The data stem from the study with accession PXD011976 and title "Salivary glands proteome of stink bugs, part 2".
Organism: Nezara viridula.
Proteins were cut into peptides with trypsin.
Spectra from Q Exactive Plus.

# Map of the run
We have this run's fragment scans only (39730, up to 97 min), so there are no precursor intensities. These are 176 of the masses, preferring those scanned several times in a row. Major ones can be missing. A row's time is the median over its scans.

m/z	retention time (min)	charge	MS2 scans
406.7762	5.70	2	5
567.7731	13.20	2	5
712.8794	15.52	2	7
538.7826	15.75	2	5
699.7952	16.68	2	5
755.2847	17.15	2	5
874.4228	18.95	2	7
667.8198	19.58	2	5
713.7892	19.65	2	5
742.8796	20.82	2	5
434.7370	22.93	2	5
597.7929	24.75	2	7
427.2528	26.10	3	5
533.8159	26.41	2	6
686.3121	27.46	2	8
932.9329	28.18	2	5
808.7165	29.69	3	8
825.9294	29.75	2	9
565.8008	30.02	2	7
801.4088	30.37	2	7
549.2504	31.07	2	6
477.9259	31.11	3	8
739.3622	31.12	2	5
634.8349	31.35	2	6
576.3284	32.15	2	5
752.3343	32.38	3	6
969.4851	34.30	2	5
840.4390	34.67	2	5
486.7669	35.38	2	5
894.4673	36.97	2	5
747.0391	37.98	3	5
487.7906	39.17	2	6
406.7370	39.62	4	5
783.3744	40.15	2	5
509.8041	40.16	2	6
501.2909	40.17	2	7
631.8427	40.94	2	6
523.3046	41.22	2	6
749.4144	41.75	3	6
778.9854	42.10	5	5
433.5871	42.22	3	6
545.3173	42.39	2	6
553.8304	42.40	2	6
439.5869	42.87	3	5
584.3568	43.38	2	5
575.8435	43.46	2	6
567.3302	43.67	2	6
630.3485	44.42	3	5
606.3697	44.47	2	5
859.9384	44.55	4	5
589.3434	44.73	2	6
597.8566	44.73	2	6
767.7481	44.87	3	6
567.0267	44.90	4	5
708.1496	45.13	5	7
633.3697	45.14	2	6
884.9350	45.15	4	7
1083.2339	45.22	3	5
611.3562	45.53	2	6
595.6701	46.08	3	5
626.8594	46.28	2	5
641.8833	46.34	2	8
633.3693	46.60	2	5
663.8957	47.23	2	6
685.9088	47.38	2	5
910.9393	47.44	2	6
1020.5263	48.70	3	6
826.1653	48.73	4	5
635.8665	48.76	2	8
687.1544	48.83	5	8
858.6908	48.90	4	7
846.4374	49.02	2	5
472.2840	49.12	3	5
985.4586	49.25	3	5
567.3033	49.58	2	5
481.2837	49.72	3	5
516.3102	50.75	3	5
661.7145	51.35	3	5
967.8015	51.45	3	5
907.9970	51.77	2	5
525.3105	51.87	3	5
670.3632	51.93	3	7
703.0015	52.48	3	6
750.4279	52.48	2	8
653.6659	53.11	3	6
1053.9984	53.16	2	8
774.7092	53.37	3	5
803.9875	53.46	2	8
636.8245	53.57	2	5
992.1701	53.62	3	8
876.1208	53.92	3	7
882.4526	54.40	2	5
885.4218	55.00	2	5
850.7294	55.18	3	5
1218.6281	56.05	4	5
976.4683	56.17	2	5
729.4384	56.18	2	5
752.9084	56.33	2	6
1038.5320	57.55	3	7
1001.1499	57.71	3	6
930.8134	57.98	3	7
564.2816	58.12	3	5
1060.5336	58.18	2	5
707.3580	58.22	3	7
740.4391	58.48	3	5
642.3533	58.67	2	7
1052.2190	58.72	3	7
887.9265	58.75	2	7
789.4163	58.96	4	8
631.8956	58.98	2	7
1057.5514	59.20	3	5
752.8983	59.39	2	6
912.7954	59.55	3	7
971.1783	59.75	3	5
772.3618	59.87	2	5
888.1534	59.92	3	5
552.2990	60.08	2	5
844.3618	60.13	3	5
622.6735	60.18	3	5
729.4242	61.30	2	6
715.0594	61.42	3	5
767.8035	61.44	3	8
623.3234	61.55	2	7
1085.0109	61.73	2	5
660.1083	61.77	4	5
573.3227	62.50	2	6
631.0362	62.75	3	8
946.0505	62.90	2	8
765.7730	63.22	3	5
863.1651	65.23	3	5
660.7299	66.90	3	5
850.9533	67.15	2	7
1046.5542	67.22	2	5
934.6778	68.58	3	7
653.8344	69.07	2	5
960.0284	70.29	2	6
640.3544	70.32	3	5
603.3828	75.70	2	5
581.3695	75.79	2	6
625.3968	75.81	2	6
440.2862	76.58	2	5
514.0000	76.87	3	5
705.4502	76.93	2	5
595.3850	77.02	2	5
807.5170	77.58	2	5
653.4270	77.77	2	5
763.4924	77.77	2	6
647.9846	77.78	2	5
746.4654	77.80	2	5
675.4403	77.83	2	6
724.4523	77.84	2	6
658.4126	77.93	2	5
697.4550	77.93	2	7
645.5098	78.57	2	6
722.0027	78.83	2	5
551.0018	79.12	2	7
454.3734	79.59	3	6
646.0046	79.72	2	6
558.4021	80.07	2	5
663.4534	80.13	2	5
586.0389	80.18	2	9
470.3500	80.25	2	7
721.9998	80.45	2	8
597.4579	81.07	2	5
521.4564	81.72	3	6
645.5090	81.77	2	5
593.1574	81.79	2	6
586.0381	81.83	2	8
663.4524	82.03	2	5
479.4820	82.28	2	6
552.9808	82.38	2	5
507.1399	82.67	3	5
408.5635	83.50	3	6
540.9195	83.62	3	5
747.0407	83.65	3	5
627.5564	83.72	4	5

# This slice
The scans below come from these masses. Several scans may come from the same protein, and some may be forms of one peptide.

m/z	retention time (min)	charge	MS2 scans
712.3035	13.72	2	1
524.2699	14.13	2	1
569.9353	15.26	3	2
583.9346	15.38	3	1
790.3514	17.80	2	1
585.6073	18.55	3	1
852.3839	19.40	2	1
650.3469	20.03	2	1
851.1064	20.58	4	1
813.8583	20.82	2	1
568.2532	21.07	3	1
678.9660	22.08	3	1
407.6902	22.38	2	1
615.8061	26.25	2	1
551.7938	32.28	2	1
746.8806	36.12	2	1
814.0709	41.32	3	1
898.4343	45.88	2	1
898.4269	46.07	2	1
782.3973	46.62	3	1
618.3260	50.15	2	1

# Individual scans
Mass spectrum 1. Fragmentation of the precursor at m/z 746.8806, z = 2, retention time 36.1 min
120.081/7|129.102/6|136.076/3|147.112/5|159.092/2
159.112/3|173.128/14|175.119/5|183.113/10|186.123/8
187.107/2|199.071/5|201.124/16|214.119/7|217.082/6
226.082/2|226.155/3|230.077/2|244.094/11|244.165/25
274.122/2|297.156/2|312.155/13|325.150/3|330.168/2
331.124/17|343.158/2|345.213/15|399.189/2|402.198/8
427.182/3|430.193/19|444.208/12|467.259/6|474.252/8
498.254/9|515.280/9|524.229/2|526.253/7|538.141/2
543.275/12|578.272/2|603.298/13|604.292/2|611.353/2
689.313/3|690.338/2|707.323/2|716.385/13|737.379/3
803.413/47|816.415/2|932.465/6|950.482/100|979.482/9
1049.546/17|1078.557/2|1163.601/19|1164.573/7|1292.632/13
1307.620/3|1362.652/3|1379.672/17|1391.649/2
What each peak is:
147.11  y1
244.17  y2
345.21  y3
474.25  y4
603.30  y5
716.39  y6
803.41  y7
950.48  y8
1049.55  y9
1163.60  y10
1292.63  y11
1379.67  y12
201.12  b2
330.17  b3
444.21  b4
543.28  b5
690.34  b6
129.10  y1-H2O
226.16  y2-H2O
932.47  y8-H2O
1362.65  y12-NH3
183.11  b2-H2O
312.16  b3-H2O
427.18  b4-NH3
526.25  b5-NH3
173.13  a2
515.28  a5
186.12  int NV-CO
199.07  int SE-H2O
214.12  int NV
217.08  int SE
226.08  int EN-H2O
244.09  int EN
325.15  int ENV-H2O
331.12  int SEN
343.16  int ENV
430.19  int SENV
120.08  F immonium
Candidates, best first:
* ISENVFSLEETPK | firm, 99%
Protein: Tudor domain-containing protein (NEZAVI_LOCUS13113, A0A9P0HMD9)

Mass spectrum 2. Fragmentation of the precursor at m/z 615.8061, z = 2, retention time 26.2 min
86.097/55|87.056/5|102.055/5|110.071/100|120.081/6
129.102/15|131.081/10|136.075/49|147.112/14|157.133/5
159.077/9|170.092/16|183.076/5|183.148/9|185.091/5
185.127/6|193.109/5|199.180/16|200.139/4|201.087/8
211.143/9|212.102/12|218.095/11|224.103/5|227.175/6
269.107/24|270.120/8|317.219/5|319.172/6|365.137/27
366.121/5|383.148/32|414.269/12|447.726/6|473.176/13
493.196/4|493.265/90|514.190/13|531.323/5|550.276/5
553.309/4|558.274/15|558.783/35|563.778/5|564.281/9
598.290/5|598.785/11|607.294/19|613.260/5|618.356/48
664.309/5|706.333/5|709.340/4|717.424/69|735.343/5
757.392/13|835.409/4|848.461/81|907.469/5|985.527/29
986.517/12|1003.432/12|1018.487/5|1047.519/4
What each peak is:
319.17  y3
531.32  y5
618.36  y6
717.42  y7
848.46  y8
985.53  y9
493.27  y9++
558.78  y10++
383.15  b3
514.19  b4
613.26  b5
550.28  y10-NH3++
365.14  b3-H2O
366.12  b3-NH3
447.73  b8-H2O++
87.06  a1
218.10  a2
607.29  prec-NH3++
269.11  int MH
86.10  L/I immonium
110.07  H immonium
Candidates, best first:
* NMHMVSLVSGR | firm, 99%
Protein: Tudor domain-containing protein (NEZAVI_LOCUS13113, A0A9P0HMD9)

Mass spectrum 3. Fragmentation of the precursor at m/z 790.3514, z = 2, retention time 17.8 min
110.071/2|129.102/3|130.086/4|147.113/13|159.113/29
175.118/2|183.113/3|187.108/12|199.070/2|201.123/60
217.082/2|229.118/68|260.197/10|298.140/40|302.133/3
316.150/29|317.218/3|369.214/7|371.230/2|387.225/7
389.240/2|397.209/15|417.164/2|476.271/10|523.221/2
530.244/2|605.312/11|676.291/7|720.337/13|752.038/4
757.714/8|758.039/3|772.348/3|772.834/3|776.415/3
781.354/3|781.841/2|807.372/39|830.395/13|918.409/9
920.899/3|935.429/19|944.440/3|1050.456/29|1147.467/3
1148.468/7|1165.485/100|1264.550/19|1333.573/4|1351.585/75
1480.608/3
What each peak is:
147.11  y1
260.20  y2
389.24  y3
476.27  y4
605.31  y5
720.34  y6
807.37  y7
935.43  y8
1050.46  y9
1165.49  y10
1264.55  y11
1351.59  y12
676.29  y12++
229.12  b2
316.15  b3
530.24  b5
129.10  y1-H2O
130.09  y1-NH3
371.23  y3-H2O
918.41  y8-NH3
1147.47  y10-H2O
1333.57  y12-H2O
298.14  b3-H2O
397.21  b4-H2O
201.12  a2
781.84  prec-NH3++
159.11  int SV-CO
187.11  int SV
199.07  int ES-H2O
217.08  int ES
302.13  int SVD
417.16  int SVDD
Candidates, best first:
* VESVDDQSDESELK | firm, 99%
Protein: Tudor domain-containing protein (NEZAVI_LOCUS13113, A0A9P0HMD9)

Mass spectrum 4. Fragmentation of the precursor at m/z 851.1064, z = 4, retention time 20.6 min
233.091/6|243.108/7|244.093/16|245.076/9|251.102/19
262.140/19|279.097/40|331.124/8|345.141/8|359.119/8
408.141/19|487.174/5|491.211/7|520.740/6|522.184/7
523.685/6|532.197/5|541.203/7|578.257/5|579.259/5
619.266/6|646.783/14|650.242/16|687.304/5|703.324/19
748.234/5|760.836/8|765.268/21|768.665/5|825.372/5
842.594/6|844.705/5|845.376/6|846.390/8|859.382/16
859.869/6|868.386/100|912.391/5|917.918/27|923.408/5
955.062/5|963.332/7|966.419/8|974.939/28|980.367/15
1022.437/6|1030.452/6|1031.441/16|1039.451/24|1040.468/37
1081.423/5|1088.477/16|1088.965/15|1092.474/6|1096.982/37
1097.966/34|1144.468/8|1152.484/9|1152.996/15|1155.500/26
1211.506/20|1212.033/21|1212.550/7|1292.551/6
What each peak is:
262.14  y2
491.21  y4
619.27  y5
846.39  y7
1040.47  y9
520.74  y9++
1155.50  y10
578.26  y10++
1292.55  y11
646.78  y11++
703.32  y12++
760.84  y13++
868.39  y15++
579.26  y15+++
917.92  y16++
974.94  y17++
1039.45  y18++
1096.98  y19++
279.10  b2
408.14  b3
522.18  b4
650.24  b5
765.27  b6
980.37  b8
1081.42  b9
966.42  y8-NH3
859.38  y15-H2O++
859.87  y15-NH3++
1030.45  y18-H2O++
1088.48  y19-NH3++
1152.48  y20-NH3++
748.23  b6-NH3
963.33  b8-NH3
251.10  a2
243.11  int NQ
244.09  int EN
245.08  int DE
331.12  int QDS
345.14  int TQD
359.12  int DEN
Candidates, best first:
* YDENQDSQTQDENVSQDLHN(+0.98)GHNIQNDDK | firm, 99%
Protein: Tudor domain-containing protein (NEZAVI_LOCUS13113, A0A9P0HMD9)

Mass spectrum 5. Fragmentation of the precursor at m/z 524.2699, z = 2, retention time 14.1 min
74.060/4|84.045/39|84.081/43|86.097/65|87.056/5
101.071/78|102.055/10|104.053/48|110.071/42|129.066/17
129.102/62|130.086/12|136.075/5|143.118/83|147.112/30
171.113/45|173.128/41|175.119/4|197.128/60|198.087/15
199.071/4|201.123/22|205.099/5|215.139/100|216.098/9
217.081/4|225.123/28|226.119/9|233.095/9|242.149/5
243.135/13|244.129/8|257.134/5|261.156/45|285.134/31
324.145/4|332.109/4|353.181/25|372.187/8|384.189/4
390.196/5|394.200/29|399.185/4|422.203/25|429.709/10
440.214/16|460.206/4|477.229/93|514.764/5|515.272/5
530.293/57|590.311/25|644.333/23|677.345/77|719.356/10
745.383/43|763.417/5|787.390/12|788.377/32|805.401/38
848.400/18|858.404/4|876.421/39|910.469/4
What each peak is:
147.11  y1
261.16  y2
390.20  y3
477.23  y4
590.31  y5
677.35  y6
805.40  y7
243.14  b2
787.39  b7
129.10  y1-H2O
130.09  y1-NH3
244.13  y2-NH3
372.19  y3-H2O
460.21  y4-NH3
788.38  y7-NH3
394.20  y7-H2O++
225.12  b2-H2O
353.18  b3-H2O
440.21  b4-H2O
102.06  a1
215.14  a2
173.13  int SI-CO
198.09  int QS-H2O
199.07  int SE-H2O
201.12  int SI
216.10  int QS
217.08  int SE
242.15  int IQ
84.05  E-H2O immonium
84.08  K-NH3 immonium
86.10  L/I immonium
87.06  N immonium
101.07  Q immonium
Candidates, best first:
* EIQSISENK | firm, 99%
Protein: Tudor domain-containing protein (NEZAVI_LOCUS13113, A0A9P0HMD9)

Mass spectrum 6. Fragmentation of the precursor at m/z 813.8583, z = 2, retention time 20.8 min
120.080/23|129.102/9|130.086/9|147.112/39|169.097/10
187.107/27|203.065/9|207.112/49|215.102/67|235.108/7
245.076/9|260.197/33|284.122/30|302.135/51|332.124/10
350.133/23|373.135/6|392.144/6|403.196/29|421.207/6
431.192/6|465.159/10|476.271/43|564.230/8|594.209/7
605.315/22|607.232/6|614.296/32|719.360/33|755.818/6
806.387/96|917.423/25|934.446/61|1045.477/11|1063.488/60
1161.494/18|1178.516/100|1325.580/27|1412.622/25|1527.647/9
What each peak is:
147.11  y1
260.20  y2
476.27  y4
605.32  y5
719.36  y6
806.39  y7
934.45  y8
1063.49  y9
1178.52  y10
1325.58  y11
1412.62  y12
1527.65  y13
215.10  b2
302.14  b3
564.23  b5
129.10  y1-H2O
130.09  y1-NH3
917.42  y8-NH3
1045.48  y9-H2O
1161.49  y10-NH3
755.82  y13-NH3++
284.12  b3-H2O
431.19  b4-H2O
187.11  a2
203.07  int DS
207.11  int SF-CO
235.11  int SF
245.08  int DE
332.12  int DSF-H2O
350.13  int DSF
373.14  int DEQ
392.14  int FDE
465.16  int DSFD
120.08  F immonium
Candidates, best first:
* VDSFDEQSNESEIK | firm, 99%
Protein: Tudor domain-containing protein (NEZAVI_LOCUS13113, A0A9P0HMD9)

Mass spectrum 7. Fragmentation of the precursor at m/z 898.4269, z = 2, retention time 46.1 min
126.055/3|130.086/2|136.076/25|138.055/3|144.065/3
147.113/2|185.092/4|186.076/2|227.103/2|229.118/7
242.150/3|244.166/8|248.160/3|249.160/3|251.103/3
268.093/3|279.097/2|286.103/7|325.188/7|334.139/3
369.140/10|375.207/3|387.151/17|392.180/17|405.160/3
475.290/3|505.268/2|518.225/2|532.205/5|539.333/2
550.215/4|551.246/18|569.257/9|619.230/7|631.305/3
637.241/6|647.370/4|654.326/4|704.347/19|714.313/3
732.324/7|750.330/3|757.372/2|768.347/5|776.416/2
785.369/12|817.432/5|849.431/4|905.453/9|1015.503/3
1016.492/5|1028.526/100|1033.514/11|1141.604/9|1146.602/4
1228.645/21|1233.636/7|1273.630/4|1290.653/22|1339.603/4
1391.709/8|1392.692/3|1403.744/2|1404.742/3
What each peak is:
147.11  y1
244.17  y2
375.21  y3
704.35  y6
817.43  y7
1028.53  y9
1141.60  y10
1228.65  y11
1391.71  y12
405.16  b4
768.35  b7
130.09  y1-NH3
286.10  b3-H2O
387.15  b4-H2O
550.22  b5-H2O
637.24  b6-H2O
750.33  b7-H2O
251.10  int YS
325.19  int IPN
654.33  int PNLPTM
136.08  Y immonium
Candidates, best first:
* DSTTYSIPNLPTMMPK | good, 90%
Protein: Tudor domain-containing protein (NEZAVI_LOCUS13113, A0A9P0HMD9)

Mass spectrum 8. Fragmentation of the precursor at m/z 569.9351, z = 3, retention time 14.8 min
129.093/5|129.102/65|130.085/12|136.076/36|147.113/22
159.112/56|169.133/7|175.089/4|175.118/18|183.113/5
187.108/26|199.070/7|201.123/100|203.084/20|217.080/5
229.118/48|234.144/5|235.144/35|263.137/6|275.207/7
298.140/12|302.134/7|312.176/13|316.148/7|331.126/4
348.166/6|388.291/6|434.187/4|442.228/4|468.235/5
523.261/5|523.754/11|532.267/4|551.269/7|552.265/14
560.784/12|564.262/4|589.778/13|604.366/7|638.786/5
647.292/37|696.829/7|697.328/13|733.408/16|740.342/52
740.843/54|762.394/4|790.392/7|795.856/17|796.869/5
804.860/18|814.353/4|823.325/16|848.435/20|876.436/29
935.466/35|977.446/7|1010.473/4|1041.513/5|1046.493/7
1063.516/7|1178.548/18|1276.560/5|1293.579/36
Compared with scan 3, the neutral mass is about 128.10 Da heavier. Shared peaks include scan 3's b2, b3 and y1. Shifted by that mass: that scan's y2 to 388.29 (y3 here), y4 to 604.37 (y5 here), y5 to 733.41 (y6 here), y6 to 848.44 (y7 here), y7 to 935.47 (y8 here).
What each peak is:
147.11  y1
275.21  y2
388.29  y3
604.37  y5
733.41  y6
848.44  y7
935.47  y8
468.24  y8++
1063.52  y9
532.27  y9++
1178.55  y10
589.78  y10++
1293.58  y11
647.29  y11++
696.83  y12++
740.34  y13++
804.86  y14++
229.12  b2
316.15  b3
129.10  y1-H2O
130.09  y1-NH3
1046.49  y9-NH3
523.26  y9-H2O++
523.75  y9-NH3++
1276.56  y11-NH3
638.79  y11-NH3++
795.86  y14-H2O++
298.14  b3-H2O
201.12  a2
564.26  prec-NH3+++
159.11  int SV-CO
187.11  int SV
199.07  int ES-H2O
217.08  int ES
302.13  int SVD
331.13  int DQS
740.84  y13++ 13C
Candidates, best first:
* VESVDDQSDESELKK | firm, 99%
Protein: Tudor domain-containing protein (NEZAVI_LOCUS13113, A0A9P0HMD9)

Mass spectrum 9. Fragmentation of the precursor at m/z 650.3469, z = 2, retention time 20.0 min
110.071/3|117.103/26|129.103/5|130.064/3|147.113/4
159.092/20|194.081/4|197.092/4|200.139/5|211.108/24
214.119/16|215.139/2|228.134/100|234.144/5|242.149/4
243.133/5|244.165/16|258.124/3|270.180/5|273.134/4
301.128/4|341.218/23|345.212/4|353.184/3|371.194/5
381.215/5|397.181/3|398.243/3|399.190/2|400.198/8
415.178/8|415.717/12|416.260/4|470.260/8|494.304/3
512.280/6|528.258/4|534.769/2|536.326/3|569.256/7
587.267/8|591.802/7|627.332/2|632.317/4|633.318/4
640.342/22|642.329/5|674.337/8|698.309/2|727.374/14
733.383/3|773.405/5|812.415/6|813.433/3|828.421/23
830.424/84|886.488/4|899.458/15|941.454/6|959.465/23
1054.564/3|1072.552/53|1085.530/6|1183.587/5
What each peak is:
147.11  y1
244.17  y2
345.21  y3
830.42  y8
415.72  y8++
959.47  y9
1072.55  y10
228.13  b2
341.22  b3
470.26  b4
129.10  y1-H2O
398.24  y4-H2O
812.42  y8-H2O
941.45  y9-H2O
1183.59  y11-NH3
591.80  y11-H2O++
211.11  b2-NH3
200.14  a2
215.14  int LE-CO
242.15  int QL
243.13  int LE
353.18  int QLE-H2O
371.19  int QLE
587.27  int PTTDAT
Candidates, best first:
* VQLEPTTDATPK | good, 90%
Protein: Tudor domain-containing protein (NEZAVI_LOCUS13113, A0A9P0HMD9)
Likely also present: VNWATSPGNQPK [z=2] - b2 214.12, b3 400.20, y6 640.34, y7 727.37, y8 828.42, y9 899.46, y10 1085.53

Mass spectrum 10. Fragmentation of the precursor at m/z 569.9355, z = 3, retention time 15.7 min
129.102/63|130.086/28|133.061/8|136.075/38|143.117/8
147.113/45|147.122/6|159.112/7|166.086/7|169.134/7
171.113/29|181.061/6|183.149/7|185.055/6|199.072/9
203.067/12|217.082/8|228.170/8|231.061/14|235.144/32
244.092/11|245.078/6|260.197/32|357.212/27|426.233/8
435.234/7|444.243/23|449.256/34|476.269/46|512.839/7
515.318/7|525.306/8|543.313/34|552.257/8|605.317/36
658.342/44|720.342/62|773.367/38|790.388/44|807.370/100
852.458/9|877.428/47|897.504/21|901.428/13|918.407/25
Relative to scan 3, this peptide measures about 128.10 Da heavier. The peaks in common include scan 3's y1, y2, y4, y5, y6 and y7. Moved by the same mass: scan 3's b2 to 357.21 (b3 here), b3 to 444.24 (b4 here), b5 to 658.34 (b6 here).
What each peak is:
147.11  y1
260.20  y2
476.27  y4
605.32  y5
720.34  y6
807.37  y7
228.17  b2
357.21  b3
444.24  b4
543.31  b5
658.34  b6
773.37  b7
901.43  b8
129.10  y1-H2O
130.09  y1-NH3
918.41  y8-NH3
426.23  b4-H2O
525.31  b5-H2O
515.32  a5
185.06  int SD-H2O
199.07  int ES-H2O
203.07  int SD
217.08  int ES
231.06  int DD
244.09  int DQ
245.08  int DE
Candidates, best first:
* KVESVDDQSDESELK | firm, 99%
Protein: Tudor domain-containing protein (NEZAVI_LOCUS13113, A0A9P0HMD9)

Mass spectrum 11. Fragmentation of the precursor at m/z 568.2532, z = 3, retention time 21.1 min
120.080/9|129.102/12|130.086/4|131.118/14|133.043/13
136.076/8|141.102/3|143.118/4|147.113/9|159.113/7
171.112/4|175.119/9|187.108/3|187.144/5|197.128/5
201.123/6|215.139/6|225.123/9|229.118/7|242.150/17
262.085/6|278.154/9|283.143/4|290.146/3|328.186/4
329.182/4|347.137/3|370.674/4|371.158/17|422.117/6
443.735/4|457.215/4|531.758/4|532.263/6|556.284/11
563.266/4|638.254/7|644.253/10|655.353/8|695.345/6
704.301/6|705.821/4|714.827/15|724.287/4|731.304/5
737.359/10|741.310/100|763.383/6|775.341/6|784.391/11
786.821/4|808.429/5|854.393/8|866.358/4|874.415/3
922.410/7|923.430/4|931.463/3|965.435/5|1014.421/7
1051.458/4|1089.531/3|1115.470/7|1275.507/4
What each peak is:
175.12  y1
290.15  y2
644.25  y5
741.31  y6
371.16  y6++
854.39  y7
1014.42  y8
1115.47  y9
1275.51  y10
638.25  y10++
731.30  y12++
242.15  b2
329.18  b3
724.29  y6-NH3
786.82  y13-NH3++
225.12  b2-NH3
159.11  int SV-CO
187.11  int SV
262.09  int C(+57.02)T
347.14  int SVC(+57.02)
422.12  int C(+57.02)TC(+57.02)
133.04  C(cam) immonium
Candidates, best first:
* IQSVC(+57.02)TC(+57.02)IPGC(+57.02)HDR | firm, 99%
Protein: Tudor domain-containing protein (NEZAVI_LOCUS13113, A0A9P0HMD9)

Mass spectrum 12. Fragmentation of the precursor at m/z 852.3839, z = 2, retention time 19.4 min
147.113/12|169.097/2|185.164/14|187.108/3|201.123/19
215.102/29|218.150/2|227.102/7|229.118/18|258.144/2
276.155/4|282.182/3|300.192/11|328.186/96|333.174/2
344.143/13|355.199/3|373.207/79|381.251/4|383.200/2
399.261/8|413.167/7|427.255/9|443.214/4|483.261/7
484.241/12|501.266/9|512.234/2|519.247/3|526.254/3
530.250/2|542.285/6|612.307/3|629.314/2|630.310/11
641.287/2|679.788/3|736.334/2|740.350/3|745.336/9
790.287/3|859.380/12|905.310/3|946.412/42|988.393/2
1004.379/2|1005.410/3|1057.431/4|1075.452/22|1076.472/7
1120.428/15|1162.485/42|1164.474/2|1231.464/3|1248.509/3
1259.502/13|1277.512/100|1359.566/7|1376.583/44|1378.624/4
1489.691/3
What each peak is:
147.11  y1
276.16  y2
373.21  y3
501.27  y4
630.31  y5
745.34  y6
859.38  y7
946.41  y8
1075.45  y9
1162.49  y10
1277.51  y11
1376.58  y12
215.10  b2
328.19  b3
427.26  b4
542.29  b5
629.31  b6
258.14  y2-H2O
355.20  y3-H2O
483.26  y4-H2O
484.24  y4-NH3
1259.50  y11-H2O
1359.57  y12-NH3
679.79  y12-H2O++
736.33  y13-H2O++
740.35  b7-H2O
1057.43  b10-NH3
187.11  a2
300.19  a3
399.26  a4
201.12  int DI-CO
227.10  int PE
229.12  int DI
443.21  int DIVD
Candidates, best first:
* VDIVDSESNDEQPEK | firm, 99%
Protein: Tudor domain-containing protein (NEZAVI_LOCUS13113, A0A9P0HMD9)

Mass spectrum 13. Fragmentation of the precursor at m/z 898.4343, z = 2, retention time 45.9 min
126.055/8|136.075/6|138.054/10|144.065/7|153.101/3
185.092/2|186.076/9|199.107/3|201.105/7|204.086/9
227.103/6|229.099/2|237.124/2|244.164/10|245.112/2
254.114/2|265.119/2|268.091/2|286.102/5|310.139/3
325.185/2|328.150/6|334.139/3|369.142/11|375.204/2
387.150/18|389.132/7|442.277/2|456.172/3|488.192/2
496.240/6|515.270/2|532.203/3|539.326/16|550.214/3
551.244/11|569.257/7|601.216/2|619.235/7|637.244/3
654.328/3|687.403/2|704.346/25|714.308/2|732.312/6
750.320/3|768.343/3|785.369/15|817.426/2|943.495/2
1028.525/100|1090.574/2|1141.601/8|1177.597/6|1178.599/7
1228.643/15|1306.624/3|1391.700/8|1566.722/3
The same precursor as scan 7 and at about the same time. Shared peaks include scan 7's y2, y3, y6, y7, y9, y10, y11 and y12.
What each peak is:
244.16  y2
375.20  y3
704.35  y6
817.43  y7
1028.53  y9
1141.60  y10
1228.64  y11
1391.70  y12
768.34  b7
286.10  b3-H2O
387.15  b4-H2O
550.21  b5-H2O
637.24  b6-H2O
750.32  b7-H2O
199.11  int PT
201.11  int MP-CO
229.10  int MP
237.12  int TY-CO
265.12  int TY
325.19  int IPN
654.33  int PNLPTM
136.08  Y immonium
Candidates, best first:
* DSTTYSIPNLPTMMPK | firm, 99%
Protein: Tudor domain-containing protein (NEZAVI_LOCUS13113, A0A9P0HMD9)

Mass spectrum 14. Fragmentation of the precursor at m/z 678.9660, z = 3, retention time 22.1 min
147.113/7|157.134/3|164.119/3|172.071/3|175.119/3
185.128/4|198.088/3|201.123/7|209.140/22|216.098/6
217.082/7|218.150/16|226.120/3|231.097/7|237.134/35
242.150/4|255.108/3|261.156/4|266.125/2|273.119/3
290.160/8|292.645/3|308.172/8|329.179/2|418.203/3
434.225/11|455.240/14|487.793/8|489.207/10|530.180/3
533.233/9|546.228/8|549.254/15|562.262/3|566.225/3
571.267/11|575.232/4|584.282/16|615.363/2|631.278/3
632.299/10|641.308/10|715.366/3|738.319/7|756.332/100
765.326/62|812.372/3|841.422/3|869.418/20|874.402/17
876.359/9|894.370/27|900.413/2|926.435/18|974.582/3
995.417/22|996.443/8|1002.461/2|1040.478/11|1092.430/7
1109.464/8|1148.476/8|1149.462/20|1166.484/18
What each peak is:
147.11  y1
218.15  y2
434.23  y4
549.25  y5
765.33  y7
894.37  y8
995.42  y9
1109.46  y10
1166.48  y11
237.13  b2
308.17  b3
455.24  b4
584.28  b5
292.65  b5++
641.31  b6
756.33  b7
869.42  b8
926.44  b9
1040.48  b10
571.27  b11++
201.12  y2-NH3
329.18  y3-H2O
266.13  y5-H2O++
876.36  y8-H2O
489.21  y9-H2O++
1092.43  y10-NH3
546.23  y10-H2O++
1148.48  y11-H2O
1149.46  y11-NH3
575.23  y11-NH3++
631.28  y12-H2O++
290.16  b3-H2O
738.32  b7-H2O
562.26  b11-H2O++
209.14  a2
841.42  a8
172.07  int GN
198.09  int NT-H2O
216.10  int NT
217.08  int ES
231.10  int TE
255.11  int GNT-H2O
273.12  int GNT
Candidates, best first:
* HVAFEGDIGNTESEDSEAK | firm, 99%
Protein: Tudor domain-containing protein (NEZAVI_LOCUS13113, A0A9P0HMD9)

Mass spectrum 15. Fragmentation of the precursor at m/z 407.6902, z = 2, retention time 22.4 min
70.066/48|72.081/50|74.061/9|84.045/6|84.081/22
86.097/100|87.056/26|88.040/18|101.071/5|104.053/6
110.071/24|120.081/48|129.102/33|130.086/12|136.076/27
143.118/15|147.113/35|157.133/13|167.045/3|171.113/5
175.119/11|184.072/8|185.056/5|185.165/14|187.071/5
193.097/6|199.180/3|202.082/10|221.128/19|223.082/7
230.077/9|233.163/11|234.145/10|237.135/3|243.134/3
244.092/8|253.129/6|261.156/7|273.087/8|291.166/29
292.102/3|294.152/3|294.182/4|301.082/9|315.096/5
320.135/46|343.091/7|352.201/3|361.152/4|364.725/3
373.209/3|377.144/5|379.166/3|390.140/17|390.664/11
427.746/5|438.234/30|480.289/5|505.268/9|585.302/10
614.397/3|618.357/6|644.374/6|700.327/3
What each peak is:
147.11  y1
234.15  y2
291.17  y3
438.23  y4
585.30  y5
700.33  y6
230.08  b2
377.14  b3
129.10  y1-H2O
130.09  y1-NH3
87.06  a1
202.08  a2
84.08  K-NH3 immonium
88.04  D immonium
120.08  F immonium
Candidates, best first:
* NDFFGSK | firm, 99%
Protein: Tudor domain-containing protein (NEZAVI_LOCUS13113, A0A9P0HMD9)

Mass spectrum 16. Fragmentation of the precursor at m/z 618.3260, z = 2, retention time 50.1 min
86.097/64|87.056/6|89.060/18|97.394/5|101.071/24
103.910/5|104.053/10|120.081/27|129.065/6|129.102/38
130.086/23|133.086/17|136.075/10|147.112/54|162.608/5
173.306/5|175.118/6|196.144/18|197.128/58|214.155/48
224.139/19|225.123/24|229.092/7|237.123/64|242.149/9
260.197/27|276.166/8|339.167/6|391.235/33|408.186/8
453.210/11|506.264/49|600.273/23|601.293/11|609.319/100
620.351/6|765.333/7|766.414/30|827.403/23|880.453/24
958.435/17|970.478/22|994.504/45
What each peak is:
147.11  y1
260.20  y2
391.24  y3
506.26  y4
766.41  y6
880.45  y7
994.50  y8
242.15  b2
129.10  y1-H2O
130.09  y1-NH3
224.14  b2-H2O
225.12  b2-NH3
339.17  b3-NH3
453.21  b4-NH3
600.27  b5-NH3
827.40  b7-H2O
958.44  b8-H2O
101.07  a1
214.16  a2
609.32  prec-H2O++
229.09  int NN
86.10  L/I immonium
87.06  N immonium
104.05  M immonium
120.08  F immonium
Candidates, best first:
* QLNNFLDMLK | firm, 99%
Protein: Tudor domain-containing protein (NEZAVI_LOCUS13113, A0A9P0HMD9)

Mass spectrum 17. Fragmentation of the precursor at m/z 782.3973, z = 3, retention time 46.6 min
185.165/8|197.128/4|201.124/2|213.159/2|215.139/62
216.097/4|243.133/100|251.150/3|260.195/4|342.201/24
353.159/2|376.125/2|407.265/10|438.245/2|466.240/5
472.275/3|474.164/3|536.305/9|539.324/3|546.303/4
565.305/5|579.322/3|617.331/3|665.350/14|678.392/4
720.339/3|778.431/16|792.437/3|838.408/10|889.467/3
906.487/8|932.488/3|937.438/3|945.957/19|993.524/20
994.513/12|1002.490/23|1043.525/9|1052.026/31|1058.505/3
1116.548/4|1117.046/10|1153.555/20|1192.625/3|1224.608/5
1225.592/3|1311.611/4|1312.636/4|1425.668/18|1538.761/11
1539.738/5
What each peak is:
260.20  y2
407.27  y3
536.31  y4
665.35  y5
778.43  y6
906.49  y7
993.52  y8
1153.56  y9
1224.61  y10
1311.61  y11
1425.67  y12
1538.76  y13
838.41  y14++
945.96  y16++
1002.49  y17++
1052.03  y18++
1116.55  y19++
243.13  b2
342.20  b3
1192.63  b11
720.34  b13++
889.47  y7-NH3
937.44  y16-NH3++
1043.53  y18-NH3++
215.14  a2
185.17  int VI-CO
201.12  int IS
213.16  int VI
216.10  int SQ
251.15  int HL
376.13  int C(+57.02)SQ
466.24  int ISQH
1117.05  y19++ 13C
Candidates, best first:
* LEVISQHLNSAC(+57.02)SQLEEFIK | firm, 99%
Protein: Tudor domain-containing protein (NEZAVI_LOCUS13113, A0A9P0HMD9)

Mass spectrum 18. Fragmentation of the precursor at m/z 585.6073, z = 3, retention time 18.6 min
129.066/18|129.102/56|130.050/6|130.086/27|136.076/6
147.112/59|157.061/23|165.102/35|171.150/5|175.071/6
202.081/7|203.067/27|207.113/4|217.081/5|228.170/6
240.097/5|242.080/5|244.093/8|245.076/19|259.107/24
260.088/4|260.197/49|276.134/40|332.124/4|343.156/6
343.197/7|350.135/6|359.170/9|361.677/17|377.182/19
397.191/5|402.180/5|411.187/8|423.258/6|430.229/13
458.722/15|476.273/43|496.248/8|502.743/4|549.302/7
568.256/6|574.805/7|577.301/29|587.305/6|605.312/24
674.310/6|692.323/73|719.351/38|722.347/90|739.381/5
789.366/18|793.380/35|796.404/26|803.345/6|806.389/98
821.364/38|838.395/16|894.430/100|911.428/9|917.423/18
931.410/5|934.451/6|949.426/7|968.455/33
Against scan 6, this peptide measures about 128.10 Da heavier. Shared peaks include that scan's y1, y2, y4, y5, y6, y7 and y8. Moved by the same mass: scan 6's b2 to 343.20 (b3 here), b3 to 430.23 (b4 here), b5 to 692.32 (b6 here).
What each peak is:
147.11  y1
260.20  y2
476.27  y4
605.31  y5
719.35  y6
806.39  y7
934.45  y8
228.17  b2
343.20  b3
430.23  b4
577.30  b5
692.32  b6
821.36  b7
411.19  b7++
949.43  b8
129.10  y1-H2O
130.09  y1-NH3
587.31  y5-H2O
789.37  y7-NH3
917.42  y8-NH3
458.72  y8-H2O++
674.31  b6-H2O
402.18  b7-H2O++
931.41  b8-H2O
549.30  a5
175.07  int DS-CO
202.08  int SN
203.07  int DS
217.08  int ES
244.09  int NE
245.08  int DE
332.12  int DSF-H2O
350.14  int DSF
Candidates, best first:
* KVDSFDEQSNESEIK | firm, 99%
Protein: Tudor domain-containing protein (NEZAVI_LOCUS13113, A0A9P0HMD9)

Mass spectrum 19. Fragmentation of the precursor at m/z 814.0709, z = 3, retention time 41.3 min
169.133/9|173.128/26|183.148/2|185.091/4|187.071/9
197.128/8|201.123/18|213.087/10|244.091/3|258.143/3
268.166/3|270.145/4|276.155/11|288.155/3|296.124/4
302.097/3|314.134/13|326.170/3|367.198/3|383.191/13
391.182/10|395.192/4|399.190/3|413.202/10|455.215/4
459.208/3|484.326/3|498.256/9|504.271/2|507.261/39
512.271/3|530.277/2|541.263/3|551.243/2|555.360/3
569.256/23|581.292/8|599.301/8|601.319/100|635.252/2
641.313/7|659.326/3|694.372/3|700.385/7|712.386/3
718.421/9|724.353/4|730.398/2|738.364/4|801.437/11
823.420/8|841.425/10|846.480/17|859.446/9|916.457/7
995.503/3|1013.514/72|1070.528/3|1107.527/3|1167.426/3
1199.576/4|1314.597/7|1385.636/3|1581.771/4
What each peak is:
276.16  y2
391.18  y3
504.27  y4
601.32  y5
700.39  y6
801.44  y7
916.46  y8
1013.51  y9
507.26  y9++
1199.58  y11
1314.60  y12
1385.64  y13
1581.77  y15
201.12  b2
288.16  b3
730.40  b7
859.45  b8
258.14  y2-H2O
995.50  y9-H2O
498.26  y9-H2O++
270.15  b3-H2O
599.30  b6-H2O
712.39  b7-H2O
841.43  b8-H2O
173.13  a2
169.13  int PV-CO
185.09  int PD-CO
187.07  int AD
197.13  int PV
213.09  int PD
244.09  int ADG
268.17  int PVA
296.12  int PDT-H2O
302.10  int DGE
314.13  int PDT
326.17  int EPV
383.19  int PVAD
413.20  int PDTV
455.22  int PIDE
459.21  int SELE
569.26  int PVADGE
Candidates, best first:
* TVSISELEPVADGEPDTVPIDEK | firm, 98%
Protein: Tudor domain-containing protein (NEZAVI_LOCUS13113, A0A9P0HMD9)

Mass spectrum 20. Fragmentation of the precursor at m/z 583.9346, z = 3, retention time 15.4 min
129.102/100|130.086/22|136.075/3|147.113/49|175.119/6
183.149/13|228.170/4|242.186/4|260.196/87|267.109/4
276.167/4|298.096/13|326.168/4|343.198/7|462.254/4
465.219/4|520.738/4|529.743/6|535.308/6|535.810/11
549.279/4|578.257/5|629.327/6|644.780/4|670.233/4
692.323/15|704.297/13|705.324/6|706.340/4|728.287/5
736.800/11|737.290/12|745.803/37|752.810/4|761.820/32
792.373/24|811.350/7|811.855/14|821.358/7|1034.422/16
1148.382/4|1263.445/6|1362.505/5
What each peak is:
147.11  y1
260.20  y2
462.25  y4
792.37  y7
465.22  y8++
529.74  y9++
704.30  y12++
761.82  y13++
811.35  y14++
228.17  b2
343.20  b3
692.32  b6
821.36  b7
644.78  b11++
745.80  b13++
129.10  y1-H2O
130.09  y1-NH3
242.19  y2-H2O
520.74  y9-H2O++
752.81  y13-H2O++
326.17  b3-NH3
736.80  b13-H2O++
737.29  b13-NH3++
578.26  prec-NH3+++
267.11  int EH
Candidates, best first:
* KVDSFDEHSNESDIK | firm, 99%
Protein: Tudor domain-containing protein (NEZAVI_LOCUS13113, A0A9P0HMD9)

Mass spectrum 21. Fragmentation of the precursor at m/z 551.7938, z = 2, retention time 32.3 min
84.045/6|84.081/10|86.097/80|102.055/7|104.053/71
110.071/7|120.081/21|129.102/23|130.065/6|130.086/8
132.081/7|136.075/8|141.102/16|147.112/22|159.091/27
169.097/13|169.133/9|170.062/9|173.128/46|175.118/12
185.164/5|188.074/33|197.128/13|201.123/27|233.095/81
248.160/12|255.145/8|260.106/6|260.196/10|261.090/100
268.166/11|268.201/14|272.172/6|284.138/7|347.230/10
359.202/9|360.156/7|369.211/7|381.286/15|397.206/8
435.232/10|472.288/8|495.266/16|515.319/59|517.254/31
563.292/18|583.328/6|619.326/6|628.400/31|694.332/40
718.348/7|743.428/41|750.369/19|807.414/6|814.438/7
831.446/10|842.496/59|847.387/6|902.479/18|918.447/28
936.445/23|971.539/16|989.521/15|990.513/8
What each peak is:
147.11  y1
248.16  y2
347.23  y3
515.32  y5
628.40  y6
743.43  y7
842.50  y8
971.54  y9
261.09  b2
360.16  b3
129.10  y1-H2O
130.09  y1-NH3
233.10  a2
141.10  int PA-CO
169.10  int PA
173.13  int VT-CO
201.12  int VT
268.17  int PAV
369.21  int PAVT
397.21  int DLPA
84.05  E-H2O immonium
84.08  K-NH3 immonium
86.10  L/I immonium
102.06  E immonium
104.05  M immonium
Candidates, best first:
* MEVDLPAVTK | firm, 99%
Protein: Tudor domain-containing protein (NEZAVI_LOCUS13113, A0A9P0HMD9)

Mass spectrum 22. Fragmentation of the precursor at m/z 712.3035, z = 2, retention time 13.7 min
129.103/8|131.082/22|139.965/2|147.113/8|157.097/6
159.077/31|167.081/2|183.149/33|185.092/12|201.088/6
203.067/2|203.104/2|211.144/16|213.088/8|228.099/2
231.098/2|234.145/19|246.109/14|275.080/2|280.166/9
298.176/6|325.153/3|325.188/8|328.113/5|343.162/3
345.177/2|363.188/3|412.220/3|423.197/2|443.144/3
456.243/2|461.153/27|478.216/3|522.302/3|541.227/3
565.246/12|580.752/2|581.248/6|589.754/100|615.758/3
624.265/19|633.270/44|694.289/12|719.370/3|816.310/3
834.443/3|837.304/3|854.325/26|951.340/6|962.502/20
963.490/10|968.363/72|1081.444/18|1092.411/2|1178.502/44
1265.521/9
What each peak is:
147.11  y1
234.15  y2
363.19  y3
478.22  y4
565.25  y5
694.29  y6
854.33  y7
968.36  y8
1081.44  y9
541.23  y9++
1178.50  y10
589.75  y10++
1265.52  y11
633.27  y11++
159.08  b2
246.11  b3
343.16  b4
456.24  b5
129.10  y1-H2O
345.18  y3-H2O
951.34  y8-NH3
580.75  y10-H2O++
624.27  y11-H2O++
228.10  b3-H2O
325.15  b4-H2O
131.08  a2
157.10  int SP-CO
167.08  int SP-H2O
183.15  int PI-CO
185.09  int SP
203.07  int SD
211.14  int PI
275.08  int NC(+57.02)
280.17  int SPI-H2O
298.18  int SPI
325.19  int PIN
412.22  int SPIN
461.15  int ESDE
Candidates, best first:
* SASPINC(+57.02)ESDESK | firm, 99%
Protein: Tudor domain-containing protein (NEZAVI_LOCUS13113, A0A9P0HMD9)

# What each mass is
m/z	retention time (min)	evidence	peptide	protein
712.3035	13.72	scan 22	SASPINC(+57.02)ESDESK	Tudor domain-containing protein (A0A9P0HMD9)
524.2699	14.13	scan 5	EIQSISENK	Tudor domain-containing protein (A0A9P0HMD9)
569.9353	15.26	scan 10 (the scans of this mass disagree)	KVESVDDQSDESELK	Tudor domain-containing protein (A0A9P0HMD9)
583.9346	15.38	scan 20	KVDSFDEHSNESDIK	Tudor domain-containing protein (A0A9P0HMD9)
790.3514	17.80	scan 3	VESVDDQSDESELK	Tudor domain-containing protein (A0A9P0HMD9)
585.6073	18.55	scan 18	KVDSFDEQSNESEIK	Tudor domain-containing protein (A0A9P0HMD9)
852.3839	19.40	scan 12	VDIVDSESNDEQPEK	Tudor domain-containing protein (A0A9P0HMD9)
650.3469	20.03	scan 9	VQLEPTTDATPK	Tudor domain-containing protein (A0A9P0HMD9)
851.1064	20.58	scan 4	YDENQDSQTQDENVSQDLHN(+0.98)GHNIQNDDK	Tudor domain-containing protein (A0A9P0HMD9)
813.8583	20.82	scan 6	VDSFDEQSNESEIK	Tudor domain-containing protein (A0A9P0HMD9)
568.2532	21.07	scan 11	IQSVC(+57.02)TC(+57.02)IPGC(+57.02)HDR	Tudor domain-containing protein (A0A9P0HMD9)
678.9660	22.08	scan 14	HVAFEGDIGNTESEDSEAK	Tudor domain-containing protein (A0A9P0HMD9)
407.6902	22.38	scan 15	NDFFGSK	Tudor domain-containing protein (A0A9P0HMD9)
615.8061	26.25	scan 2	NMHMVSLVSGR	Tudor domain-containing protein (A0A9P0HMD9)
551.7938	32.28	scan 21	MEVDLPAVTK	Tudor domain-containing protein (A0A9P0HMD9)
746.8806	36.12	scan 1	ISENVFSLEETPK	Tudor domain-containing protein (A0A9P0HMD9)
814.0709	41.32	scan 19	TVSISELEPVADGEPDTVPIDEK	Tudor domain-containing protein (A0A9P0HMD9)
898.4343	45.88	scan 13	DSTTYSIPNLPTMMPK	Tudor domain-containing protein (A0A9P0HMD9)
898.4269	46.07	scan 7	DSTTYSIPNLPTMMPK	Tudor domain-containing protein (A0A9P0HMD9)
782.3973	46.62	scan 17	LEVISQHLNSAC(+57.02)SQLEEFIK	Tudor domain-containing protein (A0A9P0HMD9)
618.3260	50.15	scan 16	QLNNFLDMLK	Tudor domain-containing protein (A0A9P0HMD9)

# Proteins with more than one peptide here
- Scans 1, 2, 3, 4, 5, 6, 7, 8, 9, 10, 11, 12, 13, 14, 15, 16, 17, 18, 19, 20, 21 and 22: 21 peptides of Tudor domain-containing protein (NEZAVI_LOCUS13113, A0A9P0HMD9). These scans cover residues 43-65, 67-95, 100-122, 147-156, 237-249, 275-320, 343-357, 401-419, 424-457, 466-484, 492-504 and 667-689 of its 730 residues.